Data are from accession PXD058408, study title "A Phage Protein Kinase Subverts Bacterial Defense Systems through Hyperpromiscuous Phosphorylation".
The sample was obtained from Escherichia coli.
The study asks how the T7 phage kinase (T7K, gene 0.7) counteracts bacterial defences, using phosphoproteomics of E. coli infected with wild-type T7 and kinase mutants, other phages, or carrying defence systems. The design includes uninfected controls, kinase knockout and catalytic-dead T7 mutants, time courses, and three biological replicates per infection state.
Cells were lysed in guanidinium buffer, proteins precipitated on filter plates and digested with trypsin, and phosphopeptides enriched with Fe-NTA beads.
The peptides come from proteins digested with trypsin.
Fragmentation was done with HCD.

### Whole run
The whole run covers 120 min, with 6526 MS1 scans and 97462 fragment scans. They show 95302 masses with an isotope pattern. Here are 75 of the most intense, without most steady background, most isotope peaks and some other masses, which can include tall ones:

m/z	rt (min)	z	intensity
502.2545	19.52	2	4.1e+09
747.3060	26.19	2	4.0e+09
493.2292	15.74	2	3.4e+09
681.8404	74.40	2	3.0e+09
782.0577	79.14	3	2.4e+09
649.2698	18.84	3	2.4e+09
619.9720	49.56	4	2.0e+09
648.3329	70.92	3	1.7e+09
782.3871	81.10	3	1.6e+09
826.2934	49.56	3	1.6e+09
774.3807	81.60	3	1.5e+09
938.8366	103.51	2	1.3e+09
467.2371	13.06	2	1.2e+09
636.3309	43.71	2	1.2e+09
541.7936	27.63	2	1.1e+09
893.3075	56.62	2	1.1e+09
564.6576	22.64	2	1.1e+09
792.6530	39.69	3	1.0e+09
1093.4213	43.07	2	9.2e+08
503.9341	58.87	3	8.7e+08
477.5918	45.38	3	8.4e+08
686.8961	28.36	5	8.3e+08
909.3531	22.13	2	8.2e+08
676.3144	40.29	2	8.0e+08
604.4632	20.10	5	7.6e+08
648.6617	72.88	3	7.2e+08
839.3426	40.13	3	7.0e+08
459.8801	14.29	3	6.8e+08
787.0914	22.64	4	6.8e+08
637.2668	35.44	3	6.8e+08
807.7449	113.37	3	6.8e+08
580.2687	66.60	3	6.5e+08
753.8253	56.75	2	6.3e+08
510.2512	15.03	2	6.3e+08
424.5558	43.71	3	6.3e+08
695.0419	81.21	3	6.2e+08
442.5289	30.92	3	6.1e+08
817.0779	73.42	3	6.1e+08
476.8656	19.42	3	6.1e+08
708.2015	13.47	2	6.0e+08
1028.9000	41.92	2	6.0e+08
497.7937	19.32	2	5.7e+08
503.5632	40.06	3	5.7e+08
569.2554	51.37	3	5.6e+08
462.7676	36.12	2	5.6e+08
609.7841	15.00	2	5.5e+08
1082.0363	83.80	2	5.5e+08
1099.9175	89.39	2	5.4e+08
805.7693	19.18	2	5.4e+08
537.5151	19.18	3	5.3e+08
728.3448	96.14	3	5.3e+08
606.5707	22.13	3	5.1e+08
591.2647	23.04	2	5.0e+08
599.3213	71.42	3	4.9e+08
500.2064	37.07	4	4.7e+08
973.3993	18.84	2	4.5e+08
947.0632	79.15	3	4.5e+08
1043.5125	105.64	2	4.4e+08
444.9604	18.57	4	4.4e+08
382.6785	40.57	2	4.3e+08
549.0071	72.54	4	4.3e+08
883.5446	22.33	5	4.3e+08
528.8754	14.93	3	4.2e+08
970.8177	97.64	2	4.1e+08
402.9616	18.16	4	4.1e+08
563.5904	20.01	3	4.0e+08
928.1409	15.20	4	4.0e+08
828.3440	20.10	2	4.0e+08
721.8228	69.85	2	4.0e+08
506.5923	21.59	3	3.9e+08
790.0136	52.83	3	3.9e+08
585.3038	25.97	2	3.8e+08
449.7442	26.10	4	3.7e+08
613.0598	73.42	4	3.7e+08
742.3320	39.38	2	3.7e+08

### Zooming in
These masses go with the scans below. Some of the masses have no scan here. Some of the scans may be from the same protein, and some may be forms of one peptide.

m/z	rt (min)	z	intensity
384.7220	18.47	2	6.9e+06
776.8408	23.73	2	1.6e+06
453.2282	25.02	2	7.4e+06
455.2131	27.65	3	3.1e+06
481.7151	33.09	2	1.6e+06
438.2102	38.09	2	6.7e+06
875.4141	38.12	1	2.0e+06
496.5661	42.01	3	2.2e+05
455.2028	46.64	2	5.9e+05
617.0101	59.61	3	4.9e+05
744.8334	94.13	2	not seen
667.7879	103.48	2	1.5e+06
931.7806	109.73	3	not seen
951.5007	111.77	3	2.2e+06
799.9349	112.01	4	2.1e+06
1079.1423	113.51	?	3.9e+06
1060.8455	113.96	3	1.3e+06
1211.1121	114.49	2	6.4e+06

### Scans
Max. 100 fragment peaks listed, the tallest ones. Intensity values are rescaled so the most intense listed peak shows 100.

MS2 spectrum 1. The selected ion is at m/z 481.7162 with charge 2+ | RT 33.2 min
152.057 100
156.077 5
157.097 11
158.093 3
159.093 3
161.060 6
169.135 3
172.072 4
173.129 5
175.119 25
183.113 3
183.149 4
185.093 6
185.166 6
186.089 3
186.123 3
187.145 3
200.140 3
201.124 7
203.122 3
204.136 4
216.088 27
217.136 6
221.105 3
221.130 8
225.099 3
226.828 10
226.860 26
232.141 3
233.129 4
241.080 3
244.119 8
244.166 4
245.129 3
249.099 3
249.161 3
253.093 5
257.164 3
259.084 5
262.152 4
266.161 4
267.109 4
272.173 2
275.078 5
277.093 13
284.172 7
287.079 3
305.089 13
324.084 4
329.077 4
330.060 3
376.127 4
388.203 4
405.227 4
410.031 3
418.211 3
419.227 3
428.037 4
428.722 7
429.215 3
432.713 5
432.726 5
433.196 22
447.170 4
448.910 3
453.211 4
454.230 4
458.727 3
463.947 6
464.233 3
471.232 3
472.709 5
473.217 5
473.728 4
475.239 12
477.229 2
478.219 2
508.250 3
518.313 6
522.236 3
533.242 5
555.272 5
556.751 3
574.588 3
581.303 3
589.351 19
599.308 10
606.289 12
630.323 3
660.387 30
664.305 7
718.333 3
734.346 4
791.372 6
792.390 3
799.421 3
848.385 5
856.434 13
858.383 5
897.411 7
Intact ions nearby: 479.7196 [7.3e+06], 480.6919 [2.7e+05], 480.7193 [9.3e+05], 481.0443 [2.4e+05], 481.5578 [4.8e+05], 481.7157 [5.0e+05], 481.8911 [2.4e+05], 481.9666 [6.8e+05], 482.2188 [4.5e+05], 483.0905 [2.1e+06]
Candidates:
* NGGQMGWGR [very likely]
Protein: Chaperone SurA (surA, P0ABZ8)
Fragment matches:
y1-NH3: 158.093
imm W: 159.093
b2: 172.072
y1: 175.119
y2: 232.141
precursor-H2O^2: 472.709
y4: 475.239
y5: 606.289
y6: 734.346
y7: 791.372
y8: 848.385

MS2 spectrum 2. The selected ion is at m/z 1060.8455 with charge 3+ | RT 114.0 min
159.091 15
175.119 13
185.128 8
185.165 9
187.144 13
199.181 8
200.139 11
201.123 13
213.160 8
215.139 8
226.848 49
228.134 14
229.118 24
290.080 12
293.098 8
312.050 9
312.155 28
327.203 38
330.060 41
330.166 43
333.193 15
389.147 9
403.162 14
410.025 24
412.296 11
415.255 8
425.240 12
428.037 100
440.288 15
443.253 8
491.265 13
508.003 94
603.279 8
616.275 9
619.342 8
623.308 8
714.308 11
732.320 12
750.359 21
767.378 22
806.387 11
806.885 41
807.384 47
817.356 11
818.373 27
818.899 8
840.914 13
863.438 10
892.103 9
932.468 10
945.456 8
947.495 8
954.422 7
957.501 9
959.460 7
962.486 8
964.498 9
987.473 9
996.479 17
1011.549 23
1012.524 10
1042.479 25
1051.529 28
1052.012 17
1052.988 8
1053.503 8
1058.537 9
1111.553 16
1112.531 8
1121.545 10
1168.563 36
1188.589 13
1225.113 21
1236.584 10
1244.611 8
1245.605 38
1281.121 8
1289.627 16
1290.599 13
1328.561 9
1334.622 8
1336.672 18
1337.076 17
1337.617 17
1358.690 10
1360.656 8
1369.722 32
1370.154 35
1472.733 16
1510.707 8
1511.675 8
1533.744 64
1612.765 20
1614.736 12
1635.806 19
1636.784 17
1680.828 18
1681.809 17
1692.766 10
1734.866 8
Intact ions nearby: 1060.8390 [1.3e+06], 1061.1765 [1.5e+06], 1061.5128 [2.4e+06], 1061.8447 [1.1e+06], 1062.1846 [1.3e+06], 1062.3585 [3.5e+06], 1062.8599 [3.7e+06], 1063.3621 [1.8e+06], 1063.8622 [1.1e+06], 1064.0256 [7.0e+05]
Candidates:
* LDTLC[Carbamidomethyl]ELNVMEQVYNLGHSTIMQSAWK [near certain]
Protein: Carbonic anhydrase 2 (can, P61517)
Fragment matches:
imm W: 159.091
a2: 201.123
b2: 229.118
b3-H2O: 312.155
internal LNV: 327.203
b3: 330.166
y2: 333.193
internal MEQ: 389.147
internal LC[Carbamidomethyl]E: 403.162
a4: 415.255
b4-H2O: 425.240
b4: 443.253
y4: 491.265
b5: 603.279
y11^2: 623.308
b6-H2O: 714.308
b6: 732.320
y6: 750.359
y7: 863.438
b8: 959.460
y8: 964.498
y17-H2O^2: 987.473
y17^2: 996.479
y9: 1051.529
y18-H2O^2: 1052.988
y18-NH3^2: 1053.503
b9: 1058.537
y19^2: 1111.553
y20^2: 1168.563
y10: 1188.589
y21^2: 1225.113
y11: 1245.605
y22-NH3^2: 1281.121
y22^2: 1289.627
y12: 1358.690
y23-H2O^2: 1360.656
y13: 1472.733
y14: 1635.806
y15: 1734.866

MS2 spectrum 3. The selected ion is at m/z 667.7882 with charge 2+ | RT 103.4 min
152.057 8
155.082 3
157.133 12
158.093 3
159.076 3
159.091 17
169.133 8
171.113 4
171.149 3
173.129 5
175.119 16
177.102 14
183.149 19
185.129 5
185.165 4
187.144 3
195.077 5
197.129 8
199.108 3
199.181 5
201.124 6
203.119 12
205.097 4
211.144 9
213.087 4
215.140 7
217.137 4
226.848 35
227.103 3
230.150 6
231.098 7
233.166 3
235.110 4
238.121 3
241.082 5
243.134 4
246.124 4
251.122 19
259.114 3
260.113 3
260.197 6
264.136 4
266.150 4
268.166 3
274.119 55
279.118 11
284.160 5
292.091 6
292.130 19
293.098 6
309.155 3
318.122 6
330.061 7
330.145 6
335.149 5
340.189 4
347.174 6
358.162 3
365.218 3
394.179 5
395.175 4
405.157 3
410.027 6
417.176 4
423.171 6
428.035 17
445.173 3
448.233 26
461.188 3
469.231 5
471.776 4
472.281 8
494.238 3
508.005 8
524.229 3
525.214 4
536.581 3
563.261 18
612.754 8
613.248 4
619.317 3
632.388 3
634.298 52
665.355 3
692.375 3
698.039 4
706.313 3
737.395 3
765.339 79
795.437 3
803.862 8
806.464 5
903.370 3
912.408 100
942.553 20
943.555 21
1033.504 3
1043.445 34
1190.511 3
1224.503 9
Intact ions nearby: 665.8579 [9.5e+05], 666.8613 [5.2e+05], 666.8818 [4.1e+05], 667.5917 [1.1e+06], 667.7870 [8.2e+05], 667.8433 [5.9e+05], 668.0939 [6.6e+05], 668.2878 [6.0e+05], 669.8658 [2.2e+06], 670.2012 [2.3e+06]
Candidates:
* GSFMFMADLC[Carbamidomethyl]R [near certain]
Protein: Hypoxanthine phosphoribosyltransferase (hpt, P0A9M2)
Fragment matches:
y1-NH3: 158.093
y1: 175.119
internal SF: 235.110
internal FM-CO: 251.122
a3: 264.136
b3-H2O: 274.119
internal FM: 279.118
b3: 292.130
y2-NH3: 318.122
y2: 335.149
a4: 395.175
b4-H2O: 405.157
b4: 423.171
y3: 448.233
y4: 563.261
y5: 634.298
y6: 765.339
y7: 912.408
y8: 1043.445
y9: 1190.511

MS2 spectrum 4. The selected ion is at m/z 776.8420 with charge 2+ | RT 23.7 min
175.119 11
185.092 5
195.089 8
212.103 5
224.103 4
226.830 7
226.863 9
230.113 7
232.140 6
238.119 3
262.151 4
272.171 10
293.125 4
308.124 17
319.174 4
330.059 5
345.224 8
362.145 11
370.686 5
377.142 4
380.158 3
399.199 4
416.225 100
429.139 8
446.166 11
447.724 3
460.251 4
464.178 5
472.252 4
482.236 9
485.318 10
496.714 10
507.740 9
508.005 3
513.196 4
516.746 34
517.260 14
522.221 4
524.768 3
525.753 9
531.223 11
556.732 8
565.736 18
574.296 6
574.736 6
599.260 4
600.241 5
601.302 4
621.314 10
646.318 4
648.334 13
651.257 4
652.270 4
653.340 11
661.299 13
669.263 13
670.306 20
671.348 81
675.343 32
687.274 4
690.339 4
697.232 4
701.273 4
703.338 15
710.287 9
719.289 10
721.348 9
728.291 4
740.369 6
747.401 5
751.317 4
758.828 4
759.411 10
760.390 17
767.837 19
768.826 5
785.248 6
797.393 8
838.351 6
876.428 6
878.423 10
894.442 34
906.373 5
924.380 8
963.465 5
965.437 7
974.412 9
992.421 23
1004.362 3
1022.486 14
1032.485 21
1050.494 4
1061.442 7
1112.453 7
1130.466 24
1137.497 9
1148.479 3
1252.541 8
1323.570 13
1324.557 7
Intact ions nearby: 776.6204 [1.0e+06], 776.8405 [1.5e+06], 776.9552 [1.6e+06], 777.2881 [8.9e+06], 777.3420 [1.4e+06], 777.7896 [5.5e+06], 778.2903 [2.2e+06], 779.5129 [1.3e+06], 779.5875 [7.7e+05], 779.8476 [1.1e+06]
Candidates:
* QTADDGSTSTEDIGR [very likely]
Fragment matches:
y1: 175.119
b2-H2O: 212.103
b2: 230.113
y2: 232.140
y3: 345.224
y4: 460.251
b5-H2O: 513.196
y6: 690.339
precursor-H2O^2: 767.837
y8: 878.423
y9: 965.437
y10: 1022.486
y11: 1137.497
y12: 1252.541
y13: 1323.570

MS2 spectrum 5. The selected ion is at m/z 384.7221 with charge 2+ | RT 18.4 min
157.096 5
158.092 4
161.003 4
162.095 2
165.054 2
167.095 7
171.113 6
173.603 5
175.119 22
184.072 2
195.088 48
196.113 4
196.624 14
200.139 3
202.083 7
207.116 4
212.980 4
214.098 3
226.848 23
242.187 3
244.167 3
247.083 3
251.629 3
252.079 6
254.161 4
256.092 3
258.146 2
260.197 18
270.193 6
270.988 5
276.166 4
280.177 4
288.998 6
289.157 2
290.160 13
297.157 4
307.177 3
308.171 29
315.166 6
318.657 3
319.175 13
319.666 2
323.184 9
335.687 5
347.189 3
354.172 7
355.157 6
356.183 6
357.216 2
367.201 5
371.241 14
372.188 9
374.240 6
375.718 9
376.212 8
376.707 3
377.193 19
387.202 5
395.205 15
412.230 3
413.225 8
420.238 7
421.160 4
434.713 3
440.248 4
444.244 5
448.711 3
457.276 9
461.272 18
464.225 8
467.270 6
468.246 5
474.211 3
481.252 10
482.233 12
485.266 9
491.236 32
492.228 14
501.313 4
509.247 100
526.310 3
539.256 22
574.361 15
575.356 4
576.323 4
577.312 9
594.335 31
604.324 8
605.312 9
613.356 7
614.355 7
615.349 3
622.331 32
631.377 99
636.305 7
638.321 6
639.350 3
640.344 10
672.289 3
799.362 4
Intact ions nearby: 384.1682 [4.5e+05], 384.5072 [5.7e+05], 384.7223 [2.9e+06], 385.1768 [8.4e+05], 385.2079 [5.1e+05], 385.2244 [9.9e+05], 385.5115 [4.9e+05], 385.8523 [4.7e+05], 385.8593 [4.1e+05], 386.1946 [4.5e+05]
Candidates:
* HGISNLK [near certain]
Protein: Carbonic anhydrase 2 (can, P61517)
Fragment matches:
a2: 167.095
internal GI: 171.113
internal SN-H2O: 184.072
b2: 195.088
internal SN: 202.083
y2-H2O: 242.187
internal GIS: 258.146
y2: 260.197
a3: 280.177
b3-H2O: 290.160
internal ISN-H2O: 297.157
b3: 308.171
internal ISN: 315.166
y3-NH3: 357.216
internal GISN: 372.188
y3: 374.240
precursor-H2O^2: 375.718
precursor-NH3^2: 376.212
b4-H2O: 377.193
b4: 395.205
y4-NH3: 444.244
y4: 461.272
a5: 481.252
b5-H2O: 491.236
b5: 509.247
y5: 574.361
a6: 594.335
b6-H2O: 604.324
y6-NH3: 614.355
b6: 622.331
y6: 631.377

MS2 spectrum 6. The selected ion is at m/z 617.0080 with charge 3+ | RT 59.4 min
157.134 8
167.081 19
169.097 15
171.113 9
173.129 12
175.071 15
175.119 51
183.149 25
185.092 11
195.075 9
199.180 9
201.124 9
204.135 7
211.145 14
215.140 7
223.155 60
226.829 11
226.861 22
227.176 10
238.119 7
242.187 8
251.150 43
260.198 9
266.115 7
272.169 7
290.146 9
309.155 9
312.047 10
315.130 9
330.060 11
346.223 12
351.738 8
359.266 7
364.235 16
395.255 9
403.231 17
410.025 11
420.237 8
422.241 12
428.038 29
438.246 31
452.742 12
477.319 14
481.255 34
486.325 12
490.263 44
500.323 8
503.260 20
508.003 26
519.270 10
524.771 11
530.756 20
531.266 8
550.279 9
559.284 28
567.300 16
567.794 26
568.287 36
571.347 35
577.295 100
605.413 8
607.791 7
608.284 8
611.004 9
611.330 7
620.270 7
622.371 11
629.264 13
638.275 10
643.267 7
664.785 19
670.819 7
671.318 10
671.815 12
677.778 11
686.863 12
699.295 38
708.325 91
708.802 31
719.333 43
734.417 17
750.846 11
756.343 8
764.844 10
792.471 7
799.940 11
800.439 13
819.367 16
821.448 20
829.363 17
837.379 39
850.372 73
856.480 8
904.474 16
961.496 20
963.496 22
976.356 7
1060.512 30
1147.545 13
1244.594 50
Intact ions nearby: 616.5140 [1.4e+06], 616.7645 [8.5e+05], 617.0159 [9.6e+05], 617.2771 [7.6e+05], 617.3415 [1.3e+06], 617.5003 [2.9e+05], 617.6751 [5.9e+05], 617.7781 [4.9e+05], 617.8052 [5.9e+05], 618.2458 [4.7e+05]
Candidates:
* HILLKPSPIMTDEQAR [near certain]
Protein: Chaperone SurA (surA, P0ABZ8)
Fragment matches:
y1: 175.119
a2: 223.155
b2: 251.150
b3-H2O: 346.223
b6^2: 351.738
b3: 364.235
b7^2: 395.255
b4: 477.319
b9^2: 500.323
y4: 503.260
y9^2: 530.756
b5: 605.413
precursor-H2O^3: 611.004
precursor-NH3^3: 611.330
y6: 719.333
y14^2: 799.940
y14^2 13C: 800.439
y7: 850.372
y15^2: 856.480
y9: 1060.512
y10: 1147.545
y11: 1244.594

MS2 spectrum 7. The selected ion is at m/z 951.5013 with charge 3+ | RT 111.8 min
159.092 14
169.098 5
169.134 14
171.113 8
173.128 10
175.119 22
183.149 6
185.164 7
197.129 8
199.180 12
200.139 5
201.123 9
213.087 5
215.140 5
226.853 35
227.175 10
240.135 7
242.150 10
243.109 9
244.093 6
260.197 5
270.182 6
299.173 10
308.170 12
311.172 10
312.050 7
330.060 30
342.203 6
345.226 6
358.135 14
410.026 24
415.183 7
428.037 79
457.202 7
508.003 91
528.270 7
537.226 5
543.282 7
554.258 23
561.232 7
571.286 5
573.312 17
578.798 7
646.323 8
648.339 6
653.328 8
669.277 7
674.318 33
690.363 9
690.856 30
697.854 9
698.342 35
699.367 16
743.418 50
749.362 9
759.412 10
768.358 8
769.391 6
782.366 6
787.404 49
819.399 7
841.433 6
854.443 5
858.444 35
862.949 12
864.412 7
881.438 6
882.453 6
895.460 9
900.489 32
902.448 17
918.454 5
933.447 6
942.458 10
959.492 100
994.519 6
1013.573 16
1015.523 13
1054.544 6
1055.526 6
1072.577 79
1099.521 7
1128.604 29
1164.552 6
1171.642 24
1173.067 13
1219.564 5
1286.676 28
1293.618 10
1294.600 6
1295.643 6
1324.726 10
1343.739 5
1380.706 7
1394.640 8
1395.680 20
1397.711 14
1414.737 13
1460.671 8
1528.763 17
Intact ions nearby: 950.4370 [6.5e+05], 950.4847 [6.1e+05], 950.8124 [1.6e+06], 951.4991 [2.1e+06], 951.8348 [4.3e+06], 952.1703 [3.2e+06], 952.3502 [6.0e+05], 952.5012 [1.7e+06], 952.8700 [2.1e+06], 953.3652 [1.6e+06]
Candidates:
* MKDDAIIILDPVNQDVITDGLNNGIR [near certain]
Protein: Aspartate-semialdehyde dehydrogenase (asd, P0A9R0)
Fragment matches:
internal PV-CO: 169.134
internal GL: 171.113
y1: 175.119
internal PV: 197.129
internal II-CO: 199.180
internal DP: 213.087
internal IT: 215.140
internal II: 227.175
internal NQ: 243.109
internal QD: 244.093
internal PVN: 311.172
internal ILD: 342.203
y3: 345.226
internal NQD: 358.135
internal DDAI: 415.183
internal VNQD: 457.202
internal PVNQD: 554.258
b5: 561.232
y5: 573.312
a6: 646.323
internal PVNQDV: 653.328
b6: 674.318
y7: 743.418
a7: 759.412
b7-H2O: 769.391
b7: 787.404
b15^2: 841.433
y16-NH3^2: 854.443
y8: 858.444
y16^2: 862.949
b16-NH3^2: 882.453
b8: 900.489
y9-NH3: 942.458
y9: 959.492
b9: 1013.573
y10: 1072.577
b10: 1128.604
y11: 1171.642
y12: 1286.676
b12: 1324.726
y13-NH3: 1397.711
y13: 1414.737
y14: 1528.763

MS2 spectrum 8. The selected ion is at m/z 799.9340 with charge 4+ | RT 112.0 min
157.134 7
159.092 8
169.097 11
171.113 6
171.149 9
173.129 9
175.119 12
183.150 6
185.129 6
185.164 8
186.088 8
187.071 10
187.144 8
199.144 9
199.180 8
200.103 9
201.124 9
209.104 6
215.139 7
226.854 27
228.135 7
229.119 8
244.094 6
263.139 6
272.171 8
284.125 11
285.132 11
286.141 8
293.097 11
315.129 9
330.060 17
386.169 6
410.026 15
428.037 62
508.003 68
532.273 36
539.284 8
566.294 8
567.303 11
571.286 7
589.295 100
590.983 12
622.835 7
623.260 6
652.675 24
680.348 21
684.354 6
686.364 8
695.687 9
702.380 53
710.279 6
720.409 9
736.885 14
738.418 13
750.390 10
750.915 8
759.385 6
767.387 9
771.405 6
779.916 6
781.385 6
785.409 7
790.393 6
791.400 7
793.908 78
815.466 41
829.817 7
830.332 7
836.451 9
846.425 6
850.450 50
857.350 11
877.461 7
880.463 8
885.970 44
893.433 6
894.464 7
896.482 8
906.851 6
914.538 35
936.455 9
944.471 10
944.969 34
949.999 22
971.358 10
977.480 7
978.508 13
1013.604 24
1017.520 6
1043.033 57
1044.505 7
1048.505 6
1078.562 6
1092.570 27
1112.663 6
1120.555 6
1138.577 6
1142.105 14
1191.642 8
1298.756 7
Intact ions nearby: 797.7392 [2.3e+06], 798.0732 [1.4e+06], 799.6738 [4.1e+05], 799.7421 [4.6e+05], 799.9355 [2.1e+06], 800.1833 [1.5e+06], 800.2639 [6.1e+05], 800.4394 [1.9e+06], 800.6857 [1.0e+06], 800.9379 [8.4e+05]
Candidates:
* HFGPTQVLHNIDLNIAQGEVVVIIGPSGSGK [near certain]
Protein: Glutamine transport ATP-binding protein GlnQ (glnQ, P10346)
Fragment matches:
internal IA-CO: 157.134
internal IG: 171.113
internal VV-CO: 171.149
internal IA: 185.129
internal QG: 186.088
internal GE: 187.071
internal VV: 199.144
internal AQ: 200.103
internal ID-CO: 201.124
internal QV: 228.135
internal ID: 229.119
b2: 285.132
y7-H2O^2: 286.141
internal QGE: 315.129
internal AQGE: 386.169
y6: 532.273
b10^2: 566.294
b15^3: 567.303
y7-H2O: 571.286
y7: 589.295
b16^3: 590.983
b11^2: 622.835
b18^3: 652.675
b12^2: 680.348
b19^3: 695.687
y8: 702.380
b13^2: 736.885
b7: 767.387
b14-NH3^2: 785.409
b14^2: 793.908
y9: 815.466
b15^2: 850.450
b16-NH3^2: 877.461
b8: 880.463
b16^2: 885.970
y10: 914.538
b17^2: 949.999
b18^2: 978.508
y11: 1013.604
b9: 1017.520
b19^2: 1043.033
b20^2: 1092.570
y12: 1112.663
b21^2: 1142.105
b22^2: 1191.642
y14: 1298.756

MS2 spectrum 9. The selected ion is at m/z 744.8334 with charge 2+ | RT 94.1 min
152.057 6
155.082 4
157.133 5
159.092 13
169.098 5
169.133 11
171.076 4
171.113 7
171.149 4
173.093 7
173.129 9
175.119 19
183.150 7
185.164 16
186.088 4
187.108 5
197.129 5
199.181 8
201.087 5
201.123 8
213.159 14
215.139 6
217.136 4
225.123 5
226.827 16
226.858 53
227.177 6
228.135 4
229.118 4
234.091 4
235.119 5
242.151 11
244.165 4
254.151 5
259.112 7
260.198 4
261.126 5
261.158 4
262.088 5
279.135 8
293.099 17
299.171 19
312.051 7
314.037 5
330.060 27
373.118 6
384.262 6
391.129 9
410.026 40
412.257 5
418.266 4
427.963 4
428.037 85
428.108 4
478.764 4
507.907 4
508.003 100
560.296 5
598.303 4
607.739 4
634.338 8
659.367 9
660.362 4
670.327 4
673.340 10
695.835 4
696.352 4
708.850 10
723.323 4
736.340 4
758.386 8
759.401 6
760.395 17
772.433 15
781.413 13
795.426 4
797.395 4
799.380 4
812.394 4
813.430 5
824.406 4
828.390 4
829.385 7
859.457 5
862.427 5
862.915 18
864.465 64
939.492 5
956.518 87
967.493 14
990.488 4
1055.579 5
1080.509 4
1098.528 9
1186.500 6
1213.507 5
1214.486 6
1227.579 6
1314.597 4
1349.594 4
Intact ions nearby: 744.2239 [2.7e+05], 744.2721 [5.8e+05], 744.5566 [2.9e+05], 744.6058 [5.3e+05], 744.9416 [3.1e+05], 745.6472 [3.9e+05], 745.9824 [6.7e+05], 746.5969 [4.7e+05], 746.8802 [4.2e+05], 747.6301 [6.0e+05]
Candidates:
* C[Carbamidomethyl]TEMWFTDGLTK [very likely]
Protein: Peptidyl-tRNA hydrolase (pth, P0A7D3)
Fragment matches:
imm W: 159.092
a2: 234.091
b2: 262.088
b3-H2O: 373.118
b3: 391.129
y4: 418.266
y6: 634.338
y7: 781.413
y8: 967.493
y9-H2O: 1080.509
y9: 1098.528
y10: 1227.579

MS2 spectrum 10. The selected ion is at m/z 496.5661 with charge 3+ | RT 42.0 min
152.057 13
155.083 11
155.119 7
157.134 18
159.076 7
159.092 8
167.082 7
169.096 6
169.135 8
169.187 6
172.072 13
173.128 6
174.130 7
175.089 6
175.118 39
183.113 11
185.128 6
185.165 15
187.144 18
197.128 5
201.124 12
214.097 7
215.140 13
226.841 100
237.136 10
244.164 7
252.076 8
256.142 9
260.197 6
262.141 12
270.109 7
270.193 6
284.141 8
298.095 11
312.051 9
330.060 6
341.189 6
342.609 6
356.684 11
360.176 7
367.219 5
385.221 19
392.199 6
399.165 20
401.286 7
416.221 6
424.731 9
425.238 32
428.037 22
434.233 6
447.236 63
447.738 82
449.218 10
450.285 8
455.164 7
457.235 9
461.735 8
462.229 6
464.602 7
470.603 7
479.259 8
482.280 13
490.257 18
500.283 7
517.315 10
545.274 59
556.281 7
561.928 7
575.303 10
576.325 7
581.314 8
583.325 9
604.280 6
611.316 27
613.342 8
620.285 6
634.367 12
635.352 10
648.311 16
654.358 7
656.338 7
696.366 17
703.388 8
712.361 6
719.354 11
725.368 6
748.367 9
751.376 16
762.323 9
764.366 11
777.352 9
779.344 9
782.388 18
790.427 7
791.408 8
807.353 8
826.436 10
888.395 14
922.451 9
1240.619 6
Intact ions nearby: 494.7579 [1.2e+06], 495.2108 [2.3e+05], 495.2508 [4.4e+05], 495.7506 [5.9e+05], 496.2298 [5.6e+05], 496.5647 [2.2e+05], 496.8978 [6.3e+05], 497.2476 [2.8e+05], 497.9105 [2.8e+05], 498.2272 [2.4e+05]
Candidates:
* LRDPENGC[Carbamidomethyl]PWDK picked at isotope +1 [near certain]
Protein: Nucleoside triphosphate pyrophosphohydrolase (mazG, P0AEY4)
Fragment matches:
imm W: 159.092
y2: 262.141
b2: 270.193
b3: 385.221
b4: 482.280
y4: 545.274
a5: 583.325
b10-H2O^2: 604.280
b5: 611.316
b6: 725.368
y6: 762.323
b7-H2O: 764.366
b7: 782.388

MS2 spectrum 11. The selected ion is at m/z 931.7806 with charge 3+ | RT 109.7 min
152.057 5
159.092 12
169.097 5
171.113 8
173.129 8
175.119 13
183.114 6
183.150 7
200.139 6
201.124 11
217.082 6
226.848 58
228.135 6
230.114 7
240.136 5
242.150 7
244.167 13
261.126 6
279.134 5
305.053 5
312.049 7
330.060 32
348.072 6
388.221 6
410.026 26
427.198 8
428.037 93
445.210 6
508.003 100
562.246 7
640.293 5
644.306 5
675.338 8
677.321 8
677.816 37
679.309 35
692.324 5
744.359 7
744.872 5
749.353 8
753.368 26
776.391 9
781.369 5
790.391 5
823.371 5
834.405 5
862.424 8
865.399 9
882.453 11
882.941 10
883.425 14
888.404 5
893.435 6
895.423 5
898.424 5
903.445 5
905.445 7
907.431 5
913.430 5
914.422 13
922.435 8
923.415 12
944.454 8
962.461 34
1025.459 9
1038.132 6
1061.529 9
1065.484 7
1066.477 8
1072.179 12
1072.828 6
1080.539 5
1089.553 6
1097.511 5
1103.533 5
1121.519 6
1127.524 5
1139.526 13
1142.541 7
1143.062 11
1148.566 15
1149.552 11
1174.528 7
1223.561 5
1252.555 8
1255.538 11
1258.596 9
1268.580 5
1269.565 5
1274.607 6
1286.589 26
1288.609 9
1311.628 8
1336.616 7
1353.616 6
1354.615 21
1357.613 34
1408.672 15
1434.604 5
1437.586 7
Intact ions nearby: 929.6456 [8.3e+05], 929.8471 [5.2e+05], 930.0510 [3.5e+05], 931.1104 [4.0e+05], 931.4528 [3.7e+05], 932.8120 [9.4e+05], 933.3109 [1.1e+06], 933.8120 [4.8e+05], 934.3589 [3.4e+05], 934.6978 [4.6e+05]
Candidates: no peptide assigned
Seems to contain ions of: TDTFLFHYNFPPYSVGETGMVGSPK (3+), giving b2 217.082, y2 244.167, y4 388.221, y9 905.445, y10 962.461, y11 1061.529, y12 1148.566, b10 1286.589, y13 1311.628, y14 1408.672

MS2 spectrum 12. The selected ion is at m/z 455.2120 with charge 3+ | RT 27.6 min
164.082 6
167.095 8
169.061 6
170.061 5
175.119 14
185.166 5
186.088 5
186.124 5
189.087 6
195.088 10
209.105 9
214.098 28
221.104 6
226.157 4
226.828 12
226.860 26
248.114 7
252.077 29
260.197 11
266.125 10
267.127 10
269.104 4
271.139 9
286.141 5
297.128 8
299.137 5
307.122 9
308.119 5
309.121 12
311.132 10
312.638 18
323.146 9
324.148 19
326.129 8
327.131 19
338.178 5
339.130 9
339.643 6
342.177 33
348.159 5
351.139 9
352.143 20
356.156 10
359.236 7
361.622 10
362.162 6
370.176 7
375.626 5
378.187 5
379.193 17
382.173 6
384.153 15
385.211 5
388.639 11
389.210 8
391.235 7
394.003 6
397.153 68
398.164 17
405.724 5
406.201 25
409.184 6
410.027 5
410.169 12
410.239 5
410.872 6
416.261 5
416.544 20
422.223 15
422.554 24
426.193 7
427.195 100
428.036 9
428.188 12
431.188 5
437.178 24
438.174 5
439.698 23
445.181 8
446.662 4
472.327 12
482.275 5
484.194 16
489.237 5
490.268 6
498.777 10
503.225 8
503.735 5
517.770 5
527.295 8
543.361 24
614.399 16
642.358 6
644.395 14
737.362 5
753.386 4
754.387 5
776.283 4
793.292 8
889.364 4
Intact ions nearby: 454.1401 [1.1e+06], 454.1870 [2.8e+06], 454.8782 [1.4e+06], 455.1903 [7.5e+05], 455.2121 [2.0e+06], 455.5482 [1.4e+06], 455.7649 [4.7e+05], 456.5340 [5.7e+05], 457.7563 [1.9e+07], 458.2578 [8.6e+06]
Candidates: no reliable match

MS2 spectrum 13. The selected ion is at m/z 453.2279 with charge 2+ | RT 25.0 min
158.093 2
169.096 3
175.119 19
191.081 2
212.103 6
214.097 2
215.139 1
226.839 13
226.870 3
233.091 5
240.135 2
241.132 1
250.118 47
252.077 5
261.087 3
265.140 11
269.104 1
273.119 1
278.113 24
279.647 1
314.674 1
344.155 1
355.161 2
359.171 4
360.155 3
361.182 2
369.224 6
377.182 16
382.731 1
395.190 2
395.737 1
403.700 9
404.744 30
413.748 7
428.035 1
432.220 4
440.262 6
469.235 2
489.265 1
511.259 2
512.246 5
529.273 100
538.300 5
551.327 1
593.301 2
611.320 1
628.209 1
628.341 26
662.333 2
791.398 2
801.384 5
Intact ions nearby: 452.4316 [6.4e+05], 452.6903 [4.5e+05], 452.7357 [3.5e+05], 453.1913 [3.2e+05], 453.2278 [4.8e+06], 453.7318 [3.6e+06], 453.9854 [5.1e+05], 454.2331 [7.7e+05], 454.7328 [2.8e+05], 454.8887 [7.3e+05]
Candidates:
* NYVPAADR [near certain]
Fragment matches:
y1-NH3: 158.093
internal PA: 169.096
y1: 175.119
internal PAA: 240.135
a2: 250.118
b2-NH3: 261.087
y5^2: 265.140
y2-NH3: 273.119
b2: 278.113
y6^2: 314.674
y3-NH3: 344.155
internal PAAD: 355.161
b3-H2O: 359.171
b3-NH3: 360.155
y3: 361.182
b3: 377.182
y4: 432.220
y5-H2O: 511.259
y5-NH3: 512.246
y5: 529.273
y6-NH3: 611.320
y6: 628.341
y7: 791.398

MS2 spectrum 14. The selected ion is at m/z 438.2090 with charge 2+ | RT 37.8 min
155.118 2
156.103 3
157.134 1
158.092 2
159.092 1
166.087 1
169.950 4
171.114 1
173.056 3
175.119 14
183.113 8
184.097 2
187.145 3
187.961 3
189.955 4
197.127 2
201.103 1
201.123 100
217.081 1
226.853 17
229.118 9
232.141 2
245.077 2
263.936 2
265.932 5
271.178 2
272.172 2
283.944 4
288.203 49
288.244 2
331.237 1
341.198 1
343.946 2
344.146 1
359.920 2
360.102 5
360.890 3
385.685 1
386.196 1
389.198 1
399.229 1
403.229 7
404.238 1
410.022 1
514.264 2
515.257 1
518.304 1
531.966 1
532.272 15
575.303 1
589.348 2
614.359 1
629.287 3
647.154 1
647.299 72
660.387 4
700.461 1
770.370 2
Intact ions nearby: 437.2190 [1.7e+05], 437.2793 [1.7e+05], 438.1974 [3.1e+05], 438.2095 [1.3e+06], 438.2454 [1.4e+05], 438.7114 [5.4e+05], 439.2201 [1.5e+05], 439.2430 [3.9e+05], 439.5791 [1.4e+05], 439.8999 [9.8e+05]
Candidates:
* DLDEDIR [near certain]
Protein: Hypoxanthine phosphoribosyltransferase (hpt, P0A9M2)
Fragment matches:
y1-NH3: 158.092
y1: 175.119
a2: 201.123
internal DE-CO: 217.081
b2: 229.118
internal DE: 245.077
y2-NH3: 271.178
y2: 288.203
b3: 344.146
internal DED: 360.102
y3: 403.229
y4-H2O: 514.264
y4: 532.272
y5-H2O: 629.287
y5: 647.299

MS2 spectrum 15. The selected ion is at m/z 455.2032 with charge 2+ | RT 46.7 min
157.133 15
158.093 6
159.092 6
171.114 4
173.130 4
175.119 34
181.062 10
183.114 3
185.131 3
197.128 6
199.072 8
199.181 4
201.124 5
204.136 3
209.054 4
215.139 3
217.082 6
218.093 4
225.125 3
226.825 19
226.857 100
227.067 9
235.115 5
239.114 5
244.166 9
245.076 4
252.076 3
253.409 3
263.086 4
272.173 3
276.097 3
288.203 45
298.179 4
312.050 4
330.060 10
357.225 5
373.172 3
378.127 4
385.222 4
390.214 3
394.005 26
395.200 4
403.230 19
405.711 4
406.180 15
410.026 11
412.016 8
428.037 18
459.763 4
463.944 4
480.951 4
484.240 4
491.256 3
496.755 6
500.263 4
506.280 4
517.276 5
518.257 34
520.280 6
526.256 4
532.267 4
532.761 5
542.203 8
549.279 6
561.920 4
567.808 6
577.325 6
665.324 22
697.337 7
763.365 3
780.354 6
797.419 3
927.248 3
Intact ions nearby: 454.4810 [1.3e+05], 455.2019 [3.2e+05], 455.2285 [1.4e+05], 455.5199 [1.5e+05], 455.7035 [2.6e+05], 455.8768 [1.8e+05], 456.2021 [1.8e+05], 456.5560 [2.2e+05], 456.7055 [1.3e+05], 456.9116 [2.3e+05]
Candidates:
* EDFDDLR [near certain]
Protein: Nucleoside triphosphate pyrophosphohydrolase (mazG, P0AEY4)
Fragment matches:
y1-NH3: 158.093
y1: 175.119
a2: 217.082
b2-H2O: 227.067
b2: 245.076
y2: 288.203
internal DFD: 378.127
y3-H2O: 385.222
y3: 403.230
y4: 518.257
y5: 665.324
y6: 780.354

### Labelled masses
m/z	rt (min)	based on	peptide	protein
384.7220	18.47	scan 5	HGISNLK	can
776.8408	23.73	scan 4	QTADDGSTSTEDIGR	-
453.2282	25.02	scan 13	NYVPAADR	-
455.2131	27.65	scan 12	not assigned	-
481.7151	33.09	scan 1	NGGQMGWGR	surA
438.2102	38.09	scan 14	DLDEDIR	hpt
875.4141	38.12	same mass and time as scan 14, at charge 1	DLDEDIR	hpt
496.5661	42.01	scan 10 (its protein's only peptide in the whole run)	LRDPENGC[Carbamidomethyl]PWDK picked at isotope +1	mazG (rests on one peptide)
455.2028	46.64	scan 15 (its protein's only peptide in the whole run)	EDFDDLR	mazG (rests on one peptide)
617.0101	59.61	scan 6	HILLKPSPIMTDEQAR	surA
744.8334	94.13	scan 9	C[Carbamidomethyl]TEMWFTDGLTK	pth
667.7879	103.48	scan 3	GSFMFMADLC[Carbamidomethyl]R	hpt
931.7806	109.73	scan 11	not assigned	-
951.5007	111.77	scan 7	MKDDAIIILDPVNQDVITDGLNNGIR	asd
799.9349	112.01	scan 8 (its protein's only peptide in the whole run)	HFGPTQVLHNIDLNIAQGEVVVIIGPSGSGK	glnQ (rests on one peptide)
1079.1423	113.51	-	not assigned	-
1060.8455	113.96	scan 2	LDTLC[Carbamidomethyl]ELNVMEQVYNLGHSTIMQSAWK	can
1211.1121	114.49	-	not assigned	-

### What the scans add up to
- Scans 1 and 6: 2 peptides of Chaperone SurA (surA, P0ABZ8). These scans cover residues 227-235 and 289-304 of its 428 residues.
- Scans 2 and 5: 2 peptides of Carbonic anhydrase 2 (can, P61517). These scans cover residues 143-169 and 207-213 of its 220 residues.
- Scans 3 and 14: 2 peptides of Hypoxanthine phosphoribosyltransferase (hpt, P0A9M2). These scans cover residues 44-54 and 85-91 of its 178 residues.
- Scans 10 and 15: 2 peptides of Nucleoside triphosphate pyrophosphohydrolase (mazG, P0AEY4). These scans cover residues 14-25 and 50-56 of its 263 residues.